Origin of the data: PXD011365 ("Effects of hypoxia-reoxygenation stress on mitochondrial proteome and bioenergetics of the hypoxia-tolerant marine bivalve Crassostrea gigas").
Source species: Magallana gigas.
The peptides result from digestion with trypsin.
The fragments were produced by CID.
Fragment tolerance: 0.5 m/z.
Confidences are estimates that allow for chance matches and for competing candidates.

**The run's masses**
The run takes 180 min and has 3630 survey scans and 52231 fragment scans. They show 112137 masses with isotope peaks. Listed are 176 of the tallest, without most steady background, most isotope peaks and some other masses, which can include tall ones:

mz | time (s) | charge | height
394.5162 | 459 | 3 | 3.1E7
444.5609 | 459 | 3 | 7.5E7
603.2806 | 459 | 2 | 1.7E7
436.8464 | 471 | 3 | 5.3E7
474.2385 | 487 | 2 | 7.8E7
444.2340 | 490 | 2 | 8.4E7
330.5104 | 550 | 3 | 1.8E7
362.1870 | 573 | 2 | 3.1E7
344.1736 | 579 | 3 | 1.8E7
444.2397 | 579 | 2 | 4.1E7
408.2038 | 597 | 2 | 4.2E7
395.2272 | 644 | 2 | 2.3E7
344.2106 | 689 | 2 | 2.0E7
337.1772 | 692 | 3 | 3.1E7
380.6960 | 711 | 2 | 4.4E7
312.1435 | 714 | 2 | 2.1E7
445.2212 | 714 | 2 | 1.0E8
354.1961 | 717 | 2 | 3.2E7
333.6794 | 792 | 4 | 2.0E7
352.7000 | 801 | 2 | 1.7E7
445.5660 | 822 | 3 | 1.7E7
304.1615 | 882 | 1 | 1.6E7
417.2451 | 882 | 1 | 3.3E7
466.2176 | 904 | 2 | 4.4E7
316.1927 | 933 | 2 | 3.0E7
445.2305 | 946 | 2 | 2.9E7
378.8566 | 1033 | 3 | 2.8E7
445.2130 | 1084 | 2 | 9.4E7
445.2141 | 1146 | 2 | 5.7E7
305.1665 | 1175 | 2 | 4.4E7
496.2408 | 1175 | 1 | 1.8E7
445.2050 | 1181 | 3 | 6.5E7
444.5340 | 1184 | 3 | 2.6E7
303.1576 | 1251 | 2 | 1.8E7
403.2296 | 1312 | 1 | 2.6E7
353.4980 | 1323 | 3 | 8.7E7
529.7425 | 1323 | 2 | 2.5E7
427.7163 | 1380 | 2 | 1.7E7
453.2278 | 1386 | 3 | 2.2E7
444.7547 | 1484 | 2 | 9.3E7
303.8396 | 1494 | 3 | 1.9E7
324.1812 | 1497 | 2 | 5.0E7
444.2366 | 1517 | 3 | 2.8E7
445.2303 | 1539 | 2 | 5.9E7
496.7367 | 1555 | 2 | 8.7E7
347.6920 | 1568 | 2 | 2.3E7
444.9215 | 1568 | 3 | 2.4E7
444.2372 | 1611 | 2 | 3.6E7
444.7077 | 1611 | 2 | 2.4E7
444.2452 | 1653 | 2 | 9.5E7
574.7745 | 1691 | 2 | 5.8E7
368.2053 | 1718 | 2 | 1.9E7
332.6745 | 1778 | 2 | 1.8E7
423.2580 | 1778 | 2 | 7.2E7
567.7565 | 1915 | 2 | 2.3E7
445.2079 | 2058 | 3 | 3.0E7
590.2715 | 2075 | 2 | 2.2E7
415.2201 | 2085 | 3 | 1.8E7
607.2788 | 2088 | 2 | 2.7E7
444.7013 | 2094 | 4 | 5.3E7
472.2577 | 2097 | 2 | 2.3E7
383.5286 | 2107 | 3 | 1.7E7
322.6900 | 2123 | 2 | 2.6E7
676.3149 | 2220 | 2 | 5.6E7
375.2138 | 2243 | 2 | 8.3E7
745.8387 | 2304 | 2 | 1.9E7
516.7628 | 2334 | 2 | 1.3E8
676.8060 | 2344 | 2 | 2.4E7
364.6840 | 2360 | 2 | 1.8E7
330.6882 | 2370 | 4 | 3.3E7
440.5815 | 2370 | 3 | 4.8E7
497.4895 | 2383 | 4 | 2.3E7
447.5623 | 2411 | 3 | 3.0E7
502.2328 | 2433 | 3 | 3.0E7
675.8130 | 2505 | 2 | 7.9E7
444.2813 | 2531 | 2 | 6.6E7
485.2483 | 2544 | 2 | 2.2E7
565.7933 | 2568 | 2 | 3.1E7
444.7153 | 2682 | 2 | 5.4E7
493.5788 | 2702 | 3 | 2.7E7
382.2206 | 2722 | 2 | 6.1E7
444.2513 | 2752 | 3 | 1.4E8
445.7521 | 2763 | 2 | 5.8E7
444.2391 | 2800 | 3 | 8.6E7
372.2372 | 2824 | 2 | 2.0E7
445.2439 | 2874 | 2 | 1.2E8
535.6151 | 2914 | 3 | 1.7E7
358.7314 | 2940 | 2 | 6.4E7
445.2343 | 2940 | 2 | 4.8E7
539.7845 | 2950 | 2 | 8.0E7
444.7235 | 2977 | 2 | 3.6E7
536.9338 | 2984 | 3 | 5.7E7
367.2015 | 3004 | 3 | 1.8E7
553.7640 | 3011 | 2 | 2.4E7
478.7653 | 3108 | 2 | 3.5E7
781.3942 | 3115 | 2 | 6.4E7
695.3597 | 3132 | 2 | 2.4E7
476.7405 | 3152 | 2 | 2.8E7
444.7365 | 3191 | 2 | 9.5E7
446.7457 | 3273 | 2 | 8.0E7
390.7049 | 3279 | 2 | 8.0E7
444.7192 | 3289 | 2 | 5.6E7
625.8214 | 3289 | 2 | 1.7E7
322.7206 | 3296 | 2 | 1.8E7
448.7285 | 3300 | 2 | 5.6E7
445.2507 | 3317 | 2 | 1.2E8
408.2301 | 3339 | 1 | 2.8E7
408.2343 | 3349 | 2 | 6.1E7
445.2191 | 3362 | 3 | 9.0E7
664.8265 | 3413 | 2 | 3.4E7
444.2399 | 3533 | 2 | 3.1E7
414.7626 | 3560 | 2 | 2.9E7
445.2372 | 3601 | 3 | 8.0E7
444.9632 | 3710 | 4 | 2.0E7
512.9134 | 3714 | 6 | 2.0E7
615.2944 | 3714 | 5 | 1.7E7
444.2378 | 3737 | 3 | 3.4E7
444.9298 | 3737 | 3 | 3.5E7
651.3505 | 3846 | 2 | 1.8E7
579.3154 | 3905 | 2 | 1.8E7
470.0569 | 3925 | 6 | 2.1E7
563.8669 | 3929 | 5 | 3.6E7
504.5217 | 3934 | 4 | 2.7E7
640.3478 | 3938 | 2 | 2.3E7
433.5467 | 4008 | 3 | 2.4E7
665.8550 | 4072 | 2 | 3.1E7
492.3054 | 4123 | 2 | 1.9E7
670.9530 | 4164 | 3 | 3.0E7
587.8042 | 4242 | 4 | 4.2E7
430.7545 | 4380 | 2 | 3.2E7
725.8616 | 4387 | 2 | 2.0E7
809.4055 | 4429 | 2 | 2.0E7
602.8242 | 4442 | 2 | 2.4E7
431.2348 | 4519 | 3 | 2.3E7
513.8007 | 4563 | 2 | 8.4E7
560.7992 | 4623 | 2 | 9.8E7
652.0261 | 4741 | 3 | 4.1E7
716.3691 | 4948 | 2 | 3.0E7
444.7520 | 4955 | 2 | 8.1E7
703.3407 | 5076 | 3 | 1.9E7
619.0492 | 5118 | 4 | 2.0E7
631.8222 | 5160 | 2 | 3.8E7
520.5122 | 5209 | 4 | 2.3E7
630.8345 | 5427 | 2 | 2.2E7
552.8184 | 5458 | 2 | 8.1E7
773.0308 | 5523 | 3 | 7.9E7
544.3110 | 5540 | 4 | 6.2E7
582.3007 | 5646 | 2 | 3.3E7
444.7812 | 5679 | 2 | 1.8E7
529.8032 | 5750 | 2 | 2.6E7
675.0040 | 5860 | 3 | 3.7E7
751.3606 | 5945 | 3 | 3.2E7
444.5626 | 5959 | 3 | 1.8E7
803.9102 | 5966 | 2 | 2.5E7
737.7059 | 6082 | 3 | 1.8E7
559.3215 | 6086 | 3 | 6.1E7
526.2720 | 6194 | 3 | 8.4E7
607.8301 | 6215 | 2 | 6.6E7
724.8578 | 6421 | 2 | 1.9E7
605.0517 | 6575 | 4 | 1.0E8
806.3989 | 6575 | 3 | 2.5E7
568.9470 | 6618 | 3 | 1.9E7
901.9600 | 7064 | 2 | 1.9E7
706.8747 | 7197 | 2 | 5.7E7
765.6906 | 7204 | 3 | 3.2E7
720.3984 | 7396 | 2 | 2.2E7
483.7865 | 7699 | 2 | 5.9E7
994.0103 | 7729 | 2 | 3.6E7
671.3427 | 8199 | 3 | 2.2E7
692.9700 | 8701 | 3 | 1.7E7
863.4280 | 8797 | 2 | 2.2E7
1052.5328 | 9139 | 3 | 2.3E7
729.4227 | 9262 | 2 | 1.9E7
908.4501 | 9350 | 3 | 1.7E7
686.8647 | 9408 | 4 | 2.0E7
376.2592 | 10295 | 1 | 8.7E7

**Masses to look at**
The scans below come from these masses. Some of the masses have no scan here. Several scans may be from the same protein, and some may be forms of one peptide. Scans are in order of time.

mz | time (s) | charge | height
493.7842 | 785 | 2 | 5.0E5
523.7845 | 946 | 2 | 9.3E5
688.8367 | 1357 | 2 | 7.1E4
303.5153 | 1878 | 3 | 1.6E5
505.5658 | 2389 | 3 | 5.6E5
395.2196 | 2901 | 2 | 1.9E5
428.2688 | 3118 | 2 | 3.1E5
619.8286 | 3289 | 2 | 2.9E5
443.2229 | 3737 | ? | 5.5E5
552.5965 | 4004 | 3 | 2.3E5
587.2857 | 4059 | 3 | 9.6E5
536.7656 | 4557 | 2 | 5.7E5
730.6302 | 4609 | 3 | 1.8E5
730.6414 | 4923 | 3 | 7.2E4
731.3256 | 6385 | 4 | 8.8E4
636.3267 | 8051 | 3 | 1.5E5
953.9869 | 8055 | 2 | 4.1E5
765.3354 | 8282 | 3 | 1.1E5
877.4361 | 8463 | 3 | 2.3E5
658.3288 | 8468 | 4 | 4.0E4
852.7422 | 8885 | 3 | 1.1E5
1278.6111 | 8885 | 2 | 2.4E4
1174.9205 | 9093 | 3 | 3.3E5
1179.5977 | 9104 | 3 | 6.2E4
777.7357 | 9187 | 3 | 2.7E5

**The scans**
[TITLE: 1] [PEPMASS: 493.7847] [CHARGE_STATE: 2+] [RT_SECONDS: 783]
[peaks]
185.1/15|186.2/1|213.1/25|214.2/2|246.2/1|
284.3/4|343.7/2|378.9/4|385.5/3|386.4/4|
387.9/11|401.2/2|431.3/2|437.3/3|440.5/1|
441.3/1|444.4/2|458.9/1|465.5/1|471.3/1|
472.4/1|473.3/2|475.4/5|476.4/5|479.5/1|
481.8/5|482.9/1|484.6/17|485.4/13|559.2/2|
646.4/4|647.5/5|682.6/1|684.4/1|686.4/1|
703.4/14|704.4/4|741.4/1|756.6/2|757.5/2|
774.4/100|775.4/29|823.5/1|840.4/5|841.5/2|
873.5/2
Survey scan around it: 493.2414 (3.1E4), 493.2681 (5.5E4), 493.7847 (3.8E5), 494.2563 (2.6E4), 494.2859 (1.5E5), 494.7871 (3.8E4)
Annotated peaks: 185.1 -> a2, 213.1 -> b2, 246.2 -> y2, 284.3 -> b3, 387.9 -> y8++, 431.3 -> y4, 437.3 -> y9++, 484.6 -> precursor-H2O++, 559.2 -> y5, 646.4 -> y6, 703.4 -> y7, 704.4 -> y7 13C, 756.6 -> y8-H2O, 774.4 -> y8, 775.4 -> y8 13C, 840.4 -> b9, 841.5 -> b9 13C
Leading candidate: IVAGSQNAVK
Chance of being right: 99%

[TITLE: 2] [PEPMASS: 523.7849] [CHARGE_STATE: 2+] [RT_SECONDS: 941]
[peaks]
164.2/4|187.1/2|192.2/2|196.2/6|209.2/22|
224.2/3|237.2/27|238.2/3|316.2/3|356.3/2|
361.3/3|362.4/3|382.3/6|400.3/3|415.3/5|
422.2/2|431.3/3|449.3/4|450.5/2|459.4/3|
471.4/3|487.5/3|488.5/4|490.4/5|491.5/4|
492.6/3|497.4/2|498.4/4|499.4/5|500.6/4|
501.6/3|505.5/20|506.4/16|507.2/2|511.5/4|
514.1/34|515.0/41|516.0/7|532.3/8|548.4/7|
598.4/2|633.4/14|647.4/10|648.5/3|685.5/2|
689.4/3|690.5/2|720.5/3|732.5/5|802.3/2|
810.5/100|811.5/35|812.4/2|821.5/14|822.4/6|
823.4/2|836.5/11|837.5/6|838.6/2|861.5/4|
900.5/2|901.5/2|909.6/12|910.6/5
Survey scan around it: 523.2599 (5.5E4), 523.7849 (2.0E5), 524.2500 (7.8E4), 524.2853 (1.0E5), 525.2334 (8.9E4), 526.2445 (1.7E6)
Annotated peaks: 209.2 -> a2, 237.2 -> b2, 362.4 -> y4, 382.3 -> b3-H2O, 400.3 -> b3, 431.3 -> y5-H2O, 449.3 -> y5, 471.4 -> a4, 499.4 -> b4, 515.0 -> precursor-H2O++, 548.4 -> y6, 598.4 -> b5, 647.4 -> y7, 648.5 -> y7 13C, 685.5 -> b6, 810.5 -> y8, 811.5 -> y8 13C, 900.5 -> b9, 909.6 -> y9, 910.6 -> y9 13C
Leading candidate: HVYVVSSAGK
Chance of being right: 99%

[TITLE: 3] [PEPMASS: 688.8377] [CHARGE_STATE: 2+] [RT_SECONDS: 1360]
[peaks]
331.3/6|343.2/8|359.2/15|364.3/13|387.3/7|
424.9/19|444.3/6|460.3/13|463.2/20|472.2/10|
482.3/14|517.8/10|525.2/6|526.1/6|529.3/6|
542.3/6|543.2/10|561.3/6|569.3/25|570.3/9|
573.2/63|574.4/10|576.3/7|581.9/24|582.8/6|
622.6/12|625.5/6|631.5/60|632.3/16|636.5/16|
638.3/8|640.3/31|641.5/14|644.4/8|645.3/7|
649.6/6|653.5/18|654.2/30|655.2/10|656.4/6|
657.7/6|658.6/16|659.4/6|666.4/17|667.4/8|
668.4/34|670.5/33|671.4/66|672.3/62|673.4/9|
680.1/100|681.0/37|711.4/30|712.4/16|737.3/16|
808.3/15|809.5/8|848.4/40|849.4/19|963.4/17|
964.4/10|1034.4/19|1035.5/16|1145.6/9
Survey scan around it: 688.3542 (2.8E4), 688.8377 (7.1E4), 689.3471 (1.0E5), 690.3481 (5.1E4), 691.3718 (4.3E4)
Annotated peaks: 343.2 -> b3, 424.9 -> y8++, 482.3 -> y4 or y9++, 517.8 -> y10++, 529.3 -> b5, 569.3 -> y5, 570.3 -> y5 13C, 573.2 -> b11++, 581.9 -> y11++, 631.5 -> y12++, 638.3 -> a6, 640.3 -> y6, 641.5 -> y6 13C, 666.4 -> b6, 667.4 -> b6 13C, 680.1 -> precursor-H2O++, 711.4 -> y7, 712.4 -> y7 13C, 737.3 -> b7, 808.3 -> b8, 809.5 -> b8 13C, 848.4 -> y8, 849.4 -> y8 13C, 963.4 -> y9, 964.4 -> y9 13C, 1034.4 -> y10, 1035.5 -> y10 13C, 1145.6 -> b11
Leading candidate: DVQADHAASHLGR
Chance of being right: 99%

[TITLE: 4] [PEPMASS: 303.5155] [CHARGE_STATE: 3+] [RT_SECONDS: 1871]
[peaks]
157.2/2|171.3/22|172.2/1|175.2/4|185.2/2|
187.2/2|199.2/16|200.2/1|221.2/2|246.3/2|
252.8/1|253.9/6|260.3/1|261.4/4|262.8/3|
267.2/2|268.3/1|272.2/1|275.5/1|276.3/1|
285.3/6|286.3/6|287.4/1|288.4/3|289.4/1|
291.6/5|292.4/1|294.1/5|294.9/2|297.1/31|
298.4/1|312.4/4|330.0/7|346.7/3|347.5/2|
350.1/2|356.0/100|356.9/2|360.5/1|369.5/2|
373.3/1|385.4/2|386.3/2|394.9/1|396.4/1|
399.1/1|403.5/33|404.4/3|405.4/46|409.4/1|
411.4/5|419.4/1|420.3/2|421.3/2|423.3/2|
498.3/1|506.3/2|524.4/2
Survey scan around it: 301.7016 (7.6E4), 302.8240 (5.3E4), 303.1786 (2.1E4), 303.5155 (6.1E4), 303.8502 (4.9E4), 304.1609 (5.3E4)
Annotated peaks: 171.3 -> a2, 175.2 -> y1, 199.2 -> b2, 262.8 -> y4++, 312.4 -> y2, 356.0 -> y6++, 405.4 -> y7++, 411.4 -> y3
Leading candidate: VVDALVHR
Chance of being right: 99%

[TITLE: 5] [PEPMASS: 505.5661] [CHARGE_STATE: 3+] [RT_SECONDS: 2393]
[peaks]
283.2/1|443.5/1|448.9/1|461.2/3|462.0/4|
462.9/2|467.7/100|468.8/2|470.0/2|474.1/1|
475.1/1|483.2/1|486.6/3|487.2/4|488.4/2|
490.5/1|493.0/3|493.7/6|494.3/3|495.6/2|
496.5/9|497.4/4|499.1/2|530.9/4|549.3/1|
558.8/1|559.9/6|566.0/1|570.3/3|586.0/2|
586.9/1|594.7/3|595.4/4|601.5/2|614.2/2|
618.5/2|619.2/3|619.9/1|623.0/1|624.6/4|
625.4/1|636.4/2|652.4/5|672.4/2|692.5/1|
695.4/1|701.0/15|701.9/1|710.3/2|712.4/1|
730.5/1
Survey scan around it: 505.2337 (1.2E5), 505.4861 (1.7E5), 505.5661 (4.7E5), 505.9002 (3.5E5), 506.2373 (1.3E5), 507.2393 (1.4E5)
Annotated peaks: 467.7 -> y12+++, 530.9 -> y9++, 652.4 -> y11++, 701.0 -> y12++
Leading candidate: GGPDQNHVDDGYIK
Chance of being right: 85%

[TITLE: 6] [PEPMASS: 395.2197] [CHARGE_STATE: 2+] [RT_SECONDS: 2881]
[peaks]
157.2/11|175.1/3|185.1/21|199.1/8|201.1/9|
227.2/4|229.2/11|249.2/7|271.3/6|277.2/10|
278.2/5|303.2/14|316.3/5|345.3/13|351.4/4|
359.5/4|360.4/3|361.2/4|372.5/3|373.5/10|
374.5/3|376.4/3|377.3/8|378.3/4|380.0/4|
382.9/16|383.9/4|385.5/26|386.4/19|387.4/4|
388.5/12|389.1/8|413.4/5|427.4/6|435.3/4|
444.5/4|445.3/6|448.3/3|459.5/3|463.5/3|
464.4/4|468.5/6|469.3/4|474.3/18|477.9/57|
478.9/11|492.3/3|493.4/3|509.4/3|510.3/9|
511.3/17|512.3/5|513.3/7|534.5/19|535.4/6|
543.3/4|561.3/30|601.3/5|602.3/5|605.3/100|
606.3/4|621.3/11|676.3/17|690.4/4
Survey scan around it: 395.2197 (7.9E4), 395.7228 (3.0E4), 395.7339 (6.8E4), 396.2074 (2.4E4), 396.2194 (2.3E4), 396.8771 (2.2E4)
Annotated peaks: 157.2 -> a2 or y1-H2O, 175.1 -> y1, 185.1 -> b2, 303.2 -> y5++, 345.3 -> y3, 445.3 -> b4, 474.3 -> y4, 605.3 -> y5, 606.3 -> y5 13C, 676.3 -> y6
Leading candidate: IAMEGLR
Chance of being right: 95%

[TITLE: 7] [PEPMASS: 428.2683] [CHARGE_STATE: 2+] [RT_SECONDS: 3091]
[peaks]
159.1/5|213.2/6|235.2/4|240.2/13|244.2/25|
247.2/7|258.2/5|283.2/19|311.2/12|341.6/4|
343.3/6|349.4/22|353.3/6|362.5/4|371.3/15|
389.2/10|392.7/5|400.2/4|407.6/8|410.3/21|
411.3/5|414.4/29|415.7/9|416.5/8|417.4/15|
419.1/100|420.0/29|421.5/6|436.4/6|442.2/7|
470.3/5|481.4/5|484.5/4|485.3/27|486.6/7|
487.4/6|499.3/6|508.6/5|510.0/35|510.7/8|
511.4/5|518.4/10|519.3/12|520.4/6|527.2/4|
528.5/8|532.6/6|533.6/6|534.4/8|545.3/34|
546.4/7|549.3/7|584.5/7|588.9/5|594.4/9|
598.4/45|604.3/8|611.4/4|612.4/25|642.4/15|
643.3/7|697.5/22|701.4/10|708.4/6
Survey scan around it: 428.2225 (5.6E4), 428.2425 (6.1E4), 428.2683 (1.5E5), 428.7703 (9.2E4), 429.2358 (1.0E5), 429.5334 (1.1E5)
Annotated peaks: 159.1 -> b2, 240.2 -> b3-H2O, 244.2 -> y2, 258.2 -> b3, 349.4 -> y7++, 353.3 -> b4-H2O, 371.3 -> b4, 414.4 -> y4, 419.1 -> precursor-H2O++, 442.2 -> b5, 485.3 -> y5, 499.3 -> b6, 594.4 -> b7-H2O, 598.4 -> y6, 612.4 -> b7, 697.5 -> y7
Leading candidate: ASVIAGIPK
Chance of being right: 99%

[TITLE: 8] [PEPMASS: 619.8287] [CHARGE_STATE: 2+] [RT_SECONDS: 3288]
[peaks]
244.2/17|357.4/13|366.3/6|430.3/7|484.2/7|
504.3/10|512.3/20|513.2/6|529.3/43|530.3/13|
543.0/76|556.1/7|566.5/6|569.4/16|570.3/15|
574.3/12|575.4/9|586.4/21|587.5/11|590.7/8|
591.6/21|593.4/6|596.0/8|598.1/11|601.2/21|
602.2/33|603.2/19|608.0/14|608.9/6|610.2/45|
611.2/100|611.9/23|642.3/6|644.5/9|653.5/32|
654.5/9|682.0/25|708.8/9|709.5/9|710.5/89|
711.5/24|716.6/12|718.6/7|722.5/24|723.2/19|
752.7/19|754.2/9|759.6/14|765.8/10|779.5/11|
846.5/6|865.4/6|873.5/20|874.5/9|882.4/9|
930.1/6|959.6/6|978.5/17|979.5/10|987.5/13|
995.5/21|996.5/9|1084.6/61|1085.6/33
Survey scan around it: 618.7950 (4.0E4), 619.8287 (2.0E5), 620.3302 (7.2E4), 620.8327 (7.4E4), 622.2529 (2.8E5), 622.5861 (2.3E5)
Annotated peaks: 244.2 -> y2, 357.4 -> y3, 366.3 -> b4, 512.3 -> b5-NH3, 513.2 -> b5-NH3 13C, 529.3 -> b5, 530.3 -> b5 13C, 543.0 -> y10++, 586.4 -> b6, 587.5 -> b6 13C, 591.6 -> y11++, 611.2 -> precursor-H2O++, 653.5 -> y6, 654.5 -> y6 13C, 710.5 -> y7, 711.5 -> y7 13C, 865.4 -> b9-NH3, 873.5 -> y8, 874.5 -> y8 13C, 882.4 -> b9, 978.5 -> b10-NH3, 979.5 -> b10-NH3 13C, 987.5 -> y9, 995.5 -> b10, 996.5 -> b10 13C, 1084.6 -> y10, 1085.6 -> y10 13C
Leading candidate: GPPNYGPAQLPK
Chance of being right: 99%

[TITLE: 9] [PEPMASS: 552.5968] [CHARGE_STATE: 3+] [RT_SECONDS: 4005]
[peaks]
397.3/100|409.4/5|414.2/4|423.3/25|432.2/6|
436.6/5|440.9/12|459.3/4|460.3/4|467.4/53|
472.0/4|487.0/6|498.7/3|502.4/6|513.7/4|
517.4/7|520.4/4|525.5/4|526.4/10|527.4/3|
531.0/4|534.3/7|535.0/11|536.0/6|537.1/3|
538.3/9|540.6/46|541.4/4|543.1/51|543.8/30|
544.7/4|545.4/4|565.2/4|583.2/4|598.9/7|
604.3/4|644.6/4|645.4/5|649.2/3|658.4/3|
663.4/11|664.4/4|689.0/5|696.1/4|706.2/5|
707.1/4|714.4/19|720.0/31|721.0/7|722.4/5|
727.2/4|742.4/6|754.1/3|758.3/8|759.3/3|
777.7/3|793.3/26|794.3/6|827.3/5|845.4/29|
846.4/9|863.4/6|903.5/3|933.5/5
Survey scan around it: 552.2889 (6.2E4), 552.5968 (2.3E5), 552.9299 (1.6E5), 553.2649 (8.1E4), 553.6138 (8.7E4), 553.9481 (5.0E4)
Annotated peaks: 397.3 -> y7++, 423.3 -> b8-H2O++, 440.9 -> y8++, 534.3 -> b5, 565.2 -> y5, 663.4 -> b6, 664.4 -> b6 13C, 714.4 -> y13++, 793.3 -> y7, 794.3 -> y7 13C, 845.4 -> b8-H2O, 846.4 -> b8-H2O 13C
Leading candidate: EVPHAELSPMETGMK
Chance of being right: 98%

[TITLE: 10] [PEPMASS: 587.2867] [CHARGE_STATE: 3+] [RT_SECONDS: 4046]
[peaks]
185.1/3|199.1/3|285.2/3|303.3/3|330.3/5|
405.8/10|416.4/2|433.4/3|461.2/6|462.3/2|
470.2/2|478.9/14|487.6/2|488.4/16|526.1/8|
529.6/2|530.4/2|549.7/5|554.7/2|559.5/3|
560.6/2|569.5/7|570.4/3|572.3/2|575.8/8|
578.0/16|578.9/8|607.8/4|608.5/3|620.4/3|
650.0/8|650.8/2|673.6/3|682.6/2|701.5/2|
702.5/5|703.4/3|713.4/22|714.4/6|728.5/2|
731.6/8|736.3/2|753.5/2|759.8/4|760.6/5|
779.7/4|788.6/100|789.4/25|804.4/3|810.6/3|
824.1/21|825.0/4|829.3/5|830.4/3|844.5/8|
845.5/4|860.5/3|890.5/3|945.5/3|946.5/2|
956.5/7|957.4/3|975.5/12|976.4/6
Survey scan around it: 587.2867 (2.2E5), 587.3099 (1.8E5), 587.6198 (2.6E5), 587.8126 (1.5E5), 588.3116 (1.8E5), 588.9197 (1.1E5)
Annotated peaks: 185.1 -> b2, 478.9 -> y8++, 526.1 -> y14+++ or y4-H2O, 650.0 -> y11++, 788.6 -> y14++, 804.4 -> b8, 824.1 -> y15++, 956.5 -> y8, 957.4 -> y8 13C
Leading candidate: LAGGYENVPTVDTHMR
Chance of being right: 90%

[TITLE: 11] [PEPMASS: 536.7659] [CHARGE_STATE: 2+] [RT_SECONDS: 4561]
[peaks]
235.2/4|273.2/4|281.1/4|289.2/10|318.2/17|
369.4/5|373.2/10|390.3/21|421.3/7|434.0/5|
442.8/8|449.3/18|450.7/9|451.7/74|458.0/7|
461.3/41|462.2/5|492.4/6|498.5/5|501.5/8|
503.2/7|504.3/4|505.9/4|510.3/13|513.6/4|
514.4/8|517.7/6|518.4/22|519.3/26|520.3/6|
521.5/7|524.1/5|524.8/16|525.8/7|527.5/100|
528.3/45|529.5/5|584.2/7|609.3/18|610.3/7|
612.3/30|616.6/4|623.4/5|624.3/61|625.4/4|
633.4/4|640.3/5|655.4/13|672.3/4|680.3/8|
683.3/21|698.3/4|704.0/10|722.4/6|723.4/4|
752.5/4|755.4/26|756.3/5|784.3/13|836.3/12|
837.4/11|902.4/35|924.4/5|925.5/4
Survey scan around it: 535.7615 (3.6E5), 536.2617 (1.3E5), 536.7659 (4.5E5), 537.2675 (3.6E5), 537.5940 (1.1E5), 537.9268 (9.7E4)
Annotated peaks: 289.2 -> y2, 318.2 -> b3, 373.2 -> y3-NH3, 390.3 -> y3, 421.3 -> a4, 442.8 -> y7-H2O++, 449.3 -> b4, 451.7 -> y7++, 461.3 -> y4, 462.2 -> y4 13C, 527.5 -> precursor-H2O++, 612.3 -> b5, 624.3 -> y5, 625.4 -> y5 13C, 683.3 -> b6, 755.4 -> y6, 756.3 -> y6 13C, 784.3 -> b7, 902.4 -> y7
Leading candidate: GIFMYATNR
Chance of being right: 99%

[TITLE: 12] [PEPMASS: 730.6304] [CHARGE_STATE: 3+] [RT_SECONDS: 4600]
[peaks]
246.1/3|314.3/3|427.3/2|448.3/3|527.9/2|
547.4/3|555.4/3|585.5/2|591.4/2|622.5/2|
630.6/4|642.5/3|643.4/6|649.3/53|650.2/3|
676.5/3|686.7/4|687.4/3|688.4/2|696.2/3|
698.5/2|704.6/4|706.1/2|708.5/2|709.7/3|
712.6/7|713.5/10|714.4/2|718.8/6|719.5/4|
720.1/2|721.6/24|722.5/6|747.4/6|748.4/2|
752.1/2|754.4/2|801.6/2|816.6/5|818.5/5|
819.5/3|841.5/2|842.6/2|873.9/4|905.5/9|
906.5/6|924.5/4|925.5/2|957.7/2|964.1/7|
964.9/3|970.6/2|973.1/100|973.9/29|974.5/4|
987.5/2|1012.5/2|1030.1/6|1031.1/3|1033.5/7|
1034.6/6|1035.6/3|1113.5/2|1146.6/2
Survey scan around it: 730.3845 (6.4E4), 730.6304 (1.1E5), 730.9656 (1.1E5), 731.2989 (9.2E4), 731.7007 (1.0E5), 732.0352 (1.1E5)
Annotated peaks: 246.1 -> b2, 585.5 -> y9++, 649.3 -> y16+++, 816.6 -> y13++, 873.9 -> y14++, 924.5 -> y15++, 973.1 -> y16++, 1030.1 -> y17++
Leading candidate: MNPTDEMSDDQKEYEAMR
Chance of being right: 99%

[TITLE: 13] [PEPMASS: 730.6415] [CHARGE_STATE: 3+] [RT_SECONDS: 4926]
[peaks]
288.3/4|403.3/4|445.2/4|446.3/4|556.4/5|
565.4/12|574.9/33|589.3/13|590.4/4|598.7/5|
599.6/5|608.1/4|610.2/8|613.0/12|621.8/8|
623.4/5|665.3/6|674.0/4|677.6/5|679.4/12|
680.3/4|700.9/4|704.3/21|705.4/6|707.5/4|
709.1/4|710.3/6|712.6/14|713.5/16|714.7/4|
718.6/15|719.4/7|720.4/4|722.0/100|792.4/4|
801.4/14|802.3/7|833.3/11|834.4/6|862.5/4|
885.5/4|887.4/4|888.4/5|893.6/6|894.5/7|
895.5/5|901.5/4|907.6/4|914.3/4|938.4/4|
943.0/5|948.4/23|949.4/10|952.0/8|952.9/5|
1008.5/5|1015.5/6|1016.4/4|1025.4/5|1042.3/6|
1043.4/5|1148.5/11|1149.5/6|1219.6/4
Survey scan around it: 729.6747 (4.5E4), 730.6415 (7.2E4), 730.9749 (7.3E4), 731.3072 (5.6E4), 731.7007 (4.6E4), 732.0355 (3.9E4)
Annotated peaks: 288.3 -> y2, 403.3 -> y3, 565.4 -> b9++, 574.9 -> y10++, 589.3 -> y5, 590.4 -> y5 13C, 613.0 -> b10-H2O++, 621.8 -> b10++, 679.4 -> b11++, 704.3 -> y6, 705.4 -> y6 13C, 801.4 -> b13++, 833.3 -> y7, 834.4 -> y7 13C, 893.6 -> y15++, 894.5 -> b15++, 948.4 -> y8, 949.4 -> y8 13C, 952.0 -> b16++, 1008.5 -> b17++, 1025.4 -> b8-NH3, 1042.3 -> b8, 1043.4 -> b8 13C, 1148.5 -> y10, 1149.5 -> y10 13C
Leading candidate: KFEC[+57.0215]C[+57.0215]GPYSLDEDGEDLR
Chance of being right: 99%

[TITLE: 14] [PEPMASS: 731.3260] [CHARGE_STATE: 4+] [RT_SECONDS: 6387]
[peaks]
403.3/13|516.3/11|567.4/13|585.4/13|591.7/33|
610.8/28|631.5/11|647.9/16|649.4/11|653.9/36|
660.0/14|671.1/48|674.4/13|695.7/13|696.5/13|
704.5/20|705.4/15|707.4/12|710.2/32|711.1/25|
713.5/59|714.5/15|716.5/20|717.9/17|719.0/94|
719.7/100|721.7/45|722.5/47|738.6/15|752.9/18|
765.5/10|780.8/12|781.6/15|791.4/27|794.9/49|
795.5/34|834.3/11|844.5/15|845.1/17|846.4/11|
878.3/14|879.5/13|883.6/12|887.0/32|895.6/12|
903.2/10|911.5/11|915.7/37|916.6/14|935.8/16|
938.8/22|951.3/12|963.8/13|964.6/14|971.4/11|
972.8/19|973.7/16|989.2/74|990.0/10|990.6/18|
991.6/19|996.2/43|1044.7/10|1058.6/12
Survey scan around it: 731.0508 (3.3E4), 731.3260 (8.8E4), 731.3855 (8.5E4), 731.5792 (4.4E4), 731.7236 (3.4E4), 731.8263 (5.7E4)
Annotated peaks: 403.3 -> b3, 516.3 -> b4, 591.7 -> y16+++, 671.1 -> y12++, 710.2 -> b12++, 780.8 -> y14++, 791.4 -> b13++ or b6, 883.6 -> b15++ or y23+++, 887.0 -> y16++, 915.7 -> y17++
Leading candidate: C[+57.0215]IELDC[+57.0215]WDGPDGYPSIYHGHTLTSK with an M+1 precursor
Chance of being right: 90%

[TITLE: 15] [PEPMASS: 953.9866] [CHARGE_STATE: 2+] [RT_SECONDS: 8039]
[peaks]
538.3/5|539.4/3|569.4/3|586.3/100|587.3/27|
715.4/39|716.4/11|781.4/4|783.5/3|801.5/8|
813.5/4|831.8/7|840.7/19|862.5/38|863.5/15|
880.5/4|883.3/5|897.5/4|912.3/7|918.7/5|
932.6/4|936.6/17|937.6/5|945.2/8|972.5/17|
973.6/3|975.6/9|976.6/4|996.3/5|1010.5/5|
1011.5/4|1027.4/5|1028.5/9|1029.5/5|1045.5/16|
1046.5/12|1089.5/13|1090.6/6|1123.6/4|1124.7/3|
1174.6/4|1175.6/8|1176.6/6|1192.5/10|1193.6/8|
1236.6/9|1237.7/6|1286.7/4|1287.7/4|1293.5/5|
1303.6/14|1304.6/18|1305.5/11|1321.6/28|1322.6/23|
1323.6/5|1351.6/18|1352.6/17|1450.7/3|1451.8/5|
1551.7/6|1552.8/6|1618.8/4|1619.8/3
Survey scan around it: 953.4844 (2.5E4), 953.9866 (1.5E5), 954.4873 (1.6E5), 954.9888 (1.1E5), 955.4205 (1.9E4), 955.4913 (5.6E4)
Annotated peaks: 538.3 -> b5-H2O, 569.4 -> y5-NH3, 586.3 -> y5, 587.3 -> y5 13C, 715.4 -> y6, 716.4 -> y6 13C, 801.5 -> b7-NH3, 840.7 -> y14++, 862.5 -> y7, 863.5 -> y7 13C, 932.6 -> b8, 945.2 -> precursor-H2O++, 975.6 -> y8, 976.6 -> y8 13C, 1027.4 -> b9-H2O, 1028.5 -> b9-NH3, 1029.5 -> b9-NH3 13C, 1045.5 -> b9, 1046.5 -> b9 13C, 1089.5 -> y9, 1090.6 -> y9 13C, 1174.6 -> b10-H2O, 1175.6 -> b10-NH3, 1176.6 -> b10-NH3 13C, 1192.5 -> b10, 1193.6 -> b10 13C, 1236.6 -> y10, 1237.7 -> y10 13C, 1303.6 -> b11-H2O, 1304.6 -> b11-NH3, 1305.5 -> b11-NH3 13C, 1321.6 -> b11, 1322.6 -> b11 13C, 1351.6 -> y11, 1352.6 -> y11 13C, 1450.7 -> y12, 1551.7 -> y13, 1552.8 -> y13 13C, 1618.8 -> b14, 1619.8 -> b14 13C
Leading candidate: NLQTVDFNIFEPSINR
Chance of being right: 99%

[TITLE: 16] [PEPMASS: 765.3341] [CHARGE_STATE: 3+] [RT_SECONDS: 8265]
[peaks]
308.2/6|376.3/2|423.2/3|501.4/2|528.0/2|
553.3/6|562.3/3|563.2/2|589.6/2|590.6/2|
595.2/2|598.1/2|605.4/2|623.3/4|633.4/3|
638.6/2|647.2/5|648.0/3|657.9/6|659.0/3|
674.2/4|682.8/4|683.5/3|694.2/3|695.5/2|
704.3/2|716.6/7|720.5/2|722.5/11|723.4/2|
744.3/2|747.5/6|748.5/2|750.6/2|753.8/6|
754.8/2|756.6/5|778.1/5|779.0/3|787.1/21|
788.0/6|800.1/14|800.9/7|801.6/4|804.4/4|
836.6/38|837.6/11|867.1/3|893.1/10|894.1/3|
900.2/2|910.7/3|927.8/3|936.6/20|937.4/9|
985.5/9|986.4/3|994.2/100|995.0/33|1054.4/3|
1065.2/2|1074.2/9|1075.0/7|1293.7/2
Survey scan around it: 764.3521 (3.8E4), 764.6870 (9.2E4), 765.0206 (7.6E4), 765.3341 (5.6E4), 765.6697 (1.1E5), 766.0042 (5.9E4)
Annotated peaks: 308.2 -> b2, 376.3 -> y4, 423.2 -> b3, 528.0 -> y9++, 562.3 -> y5, 605.4 -> b5-H2O, 623.3 -> b5, 657.9 -> y11++, 704.3 -> b6-H2O, 722.5 -> y12++ or b6, 787.1 -> y13++, 804.4 -> y7, 836.6 -> y14++, 867.1 -> b14++, 893.1 -> y15++, 936.6 -> y16++, 994.2 -> y17++, 1074.2 -> y18++
Leading candidate: FC[+57.0215]DSLVEEMEHLNQWSGGR
Chance of being right: 99%

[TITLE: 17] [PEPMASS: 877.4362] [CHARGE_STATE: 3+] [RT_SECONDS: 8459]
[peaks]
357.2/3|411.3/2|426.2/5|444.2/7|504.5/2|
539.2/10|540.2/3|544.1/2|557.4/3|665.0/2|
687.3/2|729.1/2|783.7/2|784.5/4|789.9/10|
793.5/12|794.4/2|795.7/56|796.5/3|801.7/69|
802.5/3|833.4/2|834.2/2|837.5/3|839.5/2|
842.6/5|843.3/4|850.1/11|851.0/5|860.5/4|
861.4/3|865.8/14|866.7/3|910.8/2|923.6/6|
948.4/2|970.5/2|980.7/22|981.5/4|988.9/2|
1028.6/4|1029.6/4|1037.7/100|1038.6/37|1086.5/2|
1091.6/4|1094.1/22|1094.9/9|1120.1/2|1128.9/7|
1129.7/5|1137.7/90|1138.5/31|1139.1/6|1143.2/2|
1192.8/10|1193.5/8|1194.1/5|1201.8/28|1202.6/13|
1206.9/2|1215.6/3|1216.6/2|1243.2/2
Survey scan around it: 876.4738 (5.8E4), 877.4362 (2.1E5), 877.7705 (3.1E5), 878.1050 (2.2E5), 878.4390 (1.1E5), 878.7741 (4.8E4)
Annotated peaks: 357.2 -> b3, 539.2 -> b5-H2O, 557.4 -> b5, 729.1 -> y13++, 793.5 -> y14++, 801.7 -> y21+++, 850.1 -> y15++, 923.6 -> y16++, 980.7 -> y17++, 1037.7 -> y18++, 1094.1 -> y19++ or b19++, 1137.7 -> y20++, 1192.8 -> y21-H2O++, 1201.8 -> y21++
Leading candidate: DIQSLNNFIEEQLSNSPEKPEAK
Chance of being right: 99%

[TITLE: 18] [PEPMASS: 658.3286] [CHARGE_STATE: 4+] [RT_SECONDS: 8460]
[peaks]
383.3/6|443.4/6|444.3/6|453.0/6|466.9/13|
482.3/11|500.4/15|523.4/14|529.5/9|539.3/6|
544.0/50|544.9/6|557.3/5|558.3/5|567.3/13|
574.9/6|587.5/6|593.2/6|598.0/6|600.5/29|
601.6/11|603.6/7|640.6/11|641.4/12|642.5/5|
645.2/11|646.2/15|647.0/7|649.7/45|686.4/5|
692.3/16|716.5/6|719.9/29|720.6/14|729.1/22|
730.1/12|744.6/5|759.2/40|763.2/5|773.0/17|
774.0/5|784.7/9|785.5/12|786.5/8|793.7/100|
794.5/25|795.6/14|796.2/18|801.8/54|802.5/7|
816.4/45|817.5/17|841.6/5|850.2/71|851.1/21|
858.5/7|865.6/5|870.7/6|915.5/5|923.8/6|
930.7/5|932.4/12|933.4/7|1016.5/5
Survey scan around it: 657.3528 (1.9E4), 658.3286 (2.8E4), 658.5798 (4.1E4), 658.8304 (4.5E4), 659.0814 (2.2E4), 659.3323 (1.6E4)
The same neutral mass as scan 17, in a different charge state and at about the same time. The peaks in common include scan 17's b5, y13++, y14++, y15++ and y21+++.
Annotated peaks: 500.4 -> y9++, 539.3 -> b5-H2O, 544.0 -> y10++, 557.3 -> b5, 567.3 -> y15+++, 600.5 -> y11++, 692.3 -> y18+++, 716.5 -> b12++, 729.1 -> y13++, 759.2 -> y20+++, 773.0 -> b13++, 785.5 -> b7, 793.7 -> y14++, 801.8 -> y21+++, 816.4 -> b14++, 850.2 -> y15++, 932.4 -> b8, 933.4 -> b8 13C
Leading candidate: DIQSLNNFIEEQLSNSPEKPEAK
Chance of being right: 99%

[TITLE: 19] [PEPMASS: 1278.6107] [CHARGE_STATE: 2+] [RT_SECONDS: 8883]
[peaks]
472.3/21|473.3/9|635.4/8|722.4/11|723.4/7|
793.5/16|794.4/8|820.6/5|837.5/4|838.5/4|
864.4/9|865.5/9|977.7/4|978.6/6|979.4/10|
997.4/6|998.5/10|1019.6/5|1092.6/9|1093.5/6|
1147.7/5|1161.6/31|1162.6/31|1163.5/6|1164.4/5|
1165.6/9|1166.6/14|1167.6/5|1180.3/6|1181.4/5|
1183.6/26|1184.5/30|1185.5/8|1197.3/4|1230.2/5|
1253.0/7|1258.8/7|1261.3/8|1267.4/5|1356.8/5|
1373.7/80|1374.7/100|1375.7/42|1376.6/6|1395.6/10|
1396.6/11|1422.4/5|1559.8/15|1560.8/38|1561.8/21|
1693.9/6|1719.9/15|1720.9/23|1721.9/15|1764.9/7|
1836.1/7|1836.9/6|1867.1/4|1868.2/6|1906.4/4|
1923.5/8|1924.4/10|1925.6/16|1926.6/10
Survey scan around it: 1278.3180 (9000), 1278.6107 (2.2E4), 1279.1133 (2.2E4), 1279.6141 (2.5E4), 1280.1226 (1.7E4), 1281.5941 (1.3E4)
Annotated peaks: 472.3 -> y4, 473.3 -> y4 13C, 635.4 -> y5, 722.4 -> y6, 723.4 -> y6 13C, 793.5 -> y7, 794.4 -> y7 13C, 837.5 -> b8, 864.4 -> y8, 977.7 -> y9, 979.4 -> b9-H2O, 997.4 -> b9, 1161.6 -> y11, 1165.6 -> b10-H2O, 1166.6 -> b10-NH3, 1167.6 -> b10-NH3 13C, 1183.6 -> b10, 1356.8 -> y13-NH3, 1373.7 -> y13, 1395.6 -> b12, 1396.6 -> b12 13C, 1559.8 -> y14, 1719.9 -> y15
Leading candidate: VVFSAEGFC[+57.0215]WPDPSLAASYPEVK
Chance of being right: 99%

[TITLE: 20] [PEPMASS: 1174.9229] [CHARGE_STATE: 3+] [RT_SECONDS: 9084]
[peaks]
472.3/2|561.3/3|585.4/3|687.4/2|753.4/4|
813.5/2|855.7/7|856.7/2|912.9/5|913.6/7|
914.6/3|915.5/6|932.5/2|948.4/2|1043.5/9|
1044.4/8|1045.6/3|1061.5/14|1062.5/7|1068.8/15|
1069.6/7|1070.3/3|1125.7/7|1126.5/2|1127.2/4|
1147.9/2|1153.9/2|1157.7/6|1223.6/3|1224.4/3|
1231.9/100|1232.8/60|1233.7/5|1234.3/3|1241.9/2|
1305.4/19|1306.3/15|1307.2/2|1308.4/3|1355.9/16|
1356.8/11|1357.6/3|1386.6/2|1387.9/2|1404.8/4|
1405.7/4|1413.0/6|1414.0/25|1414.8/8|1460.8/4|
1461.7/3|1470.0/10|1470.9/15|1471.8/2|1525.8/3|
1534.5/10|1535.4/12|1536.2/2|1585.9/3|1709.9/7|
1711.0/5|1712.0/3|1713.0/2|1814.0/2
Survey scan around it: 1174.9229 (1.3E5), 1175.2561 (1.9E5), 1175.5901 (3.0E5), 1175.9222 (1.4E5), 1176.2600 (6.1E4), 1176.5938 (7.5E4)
Annotated peaks: 561.3 -> y5, 585.4 -> b5, 813.5 -> b7, 855.7 -> y16++, 912.9 -> y17++, 915.5 -> y8, 1043.5 -> b9-H2O, 1061.5 -> b9, 1062.5 -> b9 13C, 1068.8 -> y20++, 1125.7 -> y21++, 1231.9 -> y23++, 1305.4 -> y24++, 1355.9 -> y25++ or y12, 1470.0 -> y27++, 1534.5 -> y28++, 1585.9 -> b14, 1709.9 -> y16, 1711.0 -> y16 13C, 1814.0 -> b16
Leading candidate: INEVELDTFPDNPTIDPVTGDVLLGC[+57.0215]HPIGFK
Chance of being right: 90%

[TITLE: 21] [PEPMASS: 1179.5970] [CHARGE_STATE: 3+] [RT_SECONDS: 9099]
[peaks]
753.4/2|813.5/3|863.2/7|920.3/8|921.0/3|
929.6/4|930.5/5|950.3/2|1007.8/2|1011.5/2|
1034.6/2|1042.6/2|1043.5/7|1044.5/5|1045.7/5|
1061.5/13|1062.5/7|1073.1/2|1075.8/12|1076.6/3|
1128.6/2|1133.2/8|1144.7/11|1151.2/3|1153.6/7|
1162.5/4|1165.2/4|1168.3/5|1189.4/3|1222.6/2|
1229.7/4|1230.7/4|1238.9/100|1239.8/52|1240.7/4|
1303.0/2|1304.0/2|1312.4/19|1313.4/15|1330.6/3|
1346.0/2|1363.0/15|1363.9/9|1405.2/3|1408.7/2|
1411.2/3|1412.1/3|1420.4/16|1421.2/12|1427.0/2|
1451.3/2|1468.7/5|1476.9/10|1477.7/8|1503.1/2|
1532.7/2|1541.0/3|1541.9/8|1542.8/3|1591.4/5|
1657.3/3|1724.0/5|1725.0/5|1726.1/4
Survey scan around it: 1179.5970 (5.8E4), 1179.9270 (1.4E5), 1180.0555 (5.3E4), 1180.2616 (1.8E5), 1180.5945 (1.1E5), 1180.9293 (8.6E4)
Annotated peaks: 813.5 -> b7, 920.3 -> y17++, 929.6 -> y8, 1042.6 -> y9, 1043.5 -> b9-H2O, 1061.5 -> b9, 1062.5 -> b9 13C, 1075.8 -> y20++ or b20-H2O++, 1238.9 -> y23++, 1312.4 -> y24++, 1363.0 -> y25++, 1408.7 -> y13-H2O, 1420.4 -> y26++ or b26++, 1476.9 -> y27++, 1724.0 -> y16, 1725.0 -> y16 13C
Leading candidate: INEVELDTFPDNPTIDPVTGDVLLGC[+71.0371]HPIGFK
Chance of being right: 35%

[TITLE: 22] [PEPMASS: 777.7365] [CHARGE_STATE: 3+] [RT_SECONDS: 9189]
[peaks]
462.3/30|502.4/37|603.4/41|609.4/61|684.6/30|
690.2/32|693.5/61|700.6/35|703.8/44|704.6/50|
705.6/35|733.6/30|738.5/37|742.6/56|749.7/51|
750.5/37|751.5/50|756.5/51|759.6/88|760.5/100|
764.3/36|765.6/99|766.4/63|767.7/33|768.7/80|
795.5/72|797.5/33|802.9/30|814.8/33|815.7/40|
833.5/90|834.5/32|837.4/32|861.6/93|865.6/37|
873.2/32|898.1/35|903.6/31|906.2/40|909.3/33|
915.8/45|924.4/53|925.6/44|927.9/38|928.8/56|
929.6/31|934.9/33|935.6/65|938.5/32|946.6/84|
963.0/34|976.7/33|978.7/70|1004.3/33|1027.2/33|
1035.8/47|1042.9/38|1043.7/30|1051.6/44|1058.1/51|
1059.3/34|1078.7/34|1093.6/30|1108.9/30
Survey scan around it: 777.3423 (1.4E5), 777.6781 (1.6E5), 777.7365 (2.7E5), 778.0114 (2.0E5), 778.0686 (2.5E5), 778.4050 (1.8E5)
Annotated peaks: 502.4 -> y4, 603.4 -> y5, 693.5 -> y12++ or b12++, 704.6 -> y6, 814.8 -> b14++, 815.7 -> y14++, 833.5 -> y7, 834.5 -> y7 13C, 915.8 -> b16++, 946.6 -> y8
Leading candidate: EKEVSEEDIVNILETTIQNK
Chance of being right: 99%

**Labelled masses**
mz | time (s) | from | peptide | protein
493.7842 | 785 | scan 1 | IVAGSQNAVK | Pleckstrin-like protein domain-containing family A member 2 (K1RM81)
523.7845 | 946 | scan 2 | HVYVVSSAGK | Paraoxonase (A0A8W8KVZ6)
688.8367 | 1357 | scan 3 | DVQADHAASHLGR | NADH dehydrogenase (Ubiquinone) complex I, assembly factor 6 (A0A8W8KC76)
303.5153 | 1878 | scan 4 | VVDALVHR | Synembryn-A (A0A8W8NNR9)
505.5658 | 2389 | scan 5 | GGPDQNHVDDGYIK | CD82 antigen (K1QZN2)
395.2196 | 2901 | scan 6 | IAMEGLR | Integrin-linked protein kinase (K1QR98)
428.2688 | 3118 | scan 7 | ASVIAGIPK | NADH dehydrogenase (Ubiquinone) complex I, assembly factor 6 (A0A8W8KC76)
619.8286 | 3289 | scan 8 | GPPNYGPAQLPK | CD82 antigen (K1QZN2)
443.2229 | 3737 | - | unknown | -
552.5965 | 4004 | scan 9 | EVPHAELSPMETGMK | Integrin-linked protein kinase (K1QR98)
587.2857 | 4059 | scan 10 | LAGGYENVPTVDTHMR | procollagen-lysine 5-dioxygenase (K1Q4W6)
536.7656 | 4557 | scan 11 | GIFMYATNR | procollagen-lysine 5-dioxygenase (K1Q4W6)
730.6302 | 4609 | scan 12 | MNPTDEMSDDQKEYEAMR | Synembryn-A (A0A8W8NNR9)
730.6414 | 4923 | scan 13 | KFEC[+57.0215]C[+57.0215]GPYSLDEDGEDLR | CD82 antigen (K1QZN2)
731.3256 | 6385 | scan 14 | C[+57.0215]IELDC[+57.0215]WDGPDGYPSIYHGHTLTSK with an M+1 precursor | 1-phosphatidylinositol 4,5-bisphosphate phosphodiesterase gamma (K1PD91)
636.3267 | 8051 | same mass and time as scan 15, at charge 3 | NLQTVDFNIFEPSINR | NADH dehydrogenase (Ubiquinone) complex I, assembly factor 6 (A0A8W8KC76)
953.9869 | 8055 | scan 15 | NLQTVDFNIFEPSINR | NADH dehydrogenase (Ubiquinone) complex I, assembly factor 6 (A0A8W8KC76)
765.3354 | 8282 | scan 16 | FC[+57.0215]DSLVEEMEHLNQWSGGR | procollagen-lysine 5-dioxygenase (K1Q4W6)
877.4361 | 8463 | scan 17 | DIQSLNNFIEEQLSNSPEKPEAK | Thioredoxin domain-containing protein (A0A8W8N7I4)
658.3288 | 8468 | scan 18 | DIQSLNNFIEEQLSNSPEKPEAK | Thioredoxin domain-containing protein (A0A8W8N7I4)
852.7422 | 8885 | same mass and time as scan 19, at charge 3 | VVFSAEGFC[+57.0215]WPDPSLAASYPEVK | procollagen-lysine 5-dioxygenase (K1Q4W6)
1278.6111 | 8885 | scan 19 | VVFSAEGFC[+57.0215]WPDPSLAASYPEVK | procollagen-lysine 5-dioxygenase (K1Q4W6)
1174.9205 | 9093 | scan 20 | INEVELDTFPDNPTIDPVTGDVLLGC[+57.0215]HPIGFK | Paraoxonase (A0A8W8KVZ6)
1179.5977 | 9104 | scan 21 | INEVELDTFPDNPTIDPVTGDVLLGC[+71.0371]HPIGFK (only a guess) | Paraoxonase (A0A8W8KVZ6), if the peptide is right
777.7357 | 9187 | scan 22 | EKEVSEEDIVNILETTIQNK | Phosducin domain-containing protein (A0A8W8JQW8)

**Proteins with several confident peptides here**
- Scans 2 and 20: 2 peptides of Paraoxonase (A0A8W8KVZ6, Magallana gigas). These scans cover residues 236-245 and 261-292 of its 364 residues. Scan 21 may belong here too.
- Scans 3, 7 and 15: 3 peptides of NADH dehydrogenase (Ubiquinone) complex I, assembly factor 6 (A0A8W8KC76, Magallana gigas). These scans cover residues 40-48, 191-203 and 294-309 of its 326 residues.
- Scans 4 and 12: 2 peptides of Synembryn-A (A0A8W8NNR9, Magallana gigas). These scans cover residues 45-52 and 474-491 of its 537 residues.
- Scans 5, 8 and 13: 3 peptides of CD82 antigen (CGI_10023435, K1QZN2, Magallana gigas). These scans cover residues 73-86, 253-270 and 317-328 of its 391 residues.
- Scans 6 and 9: 2 peptides of Integrin-linked protein kinase (CGI_10015503, K1QR98, Magallana gigas). These scans cover residues 411-432 of its 474 residues.
- Scans 10, 11, 16 and 19: 4 peptides of procollagen-lysine 5-dioxygenase (CGI_10025850, K1Q4W6, Magallana gigas). These scans cover residues 128-150, 492-500, 567-585 and 591-606 of its 730 residues.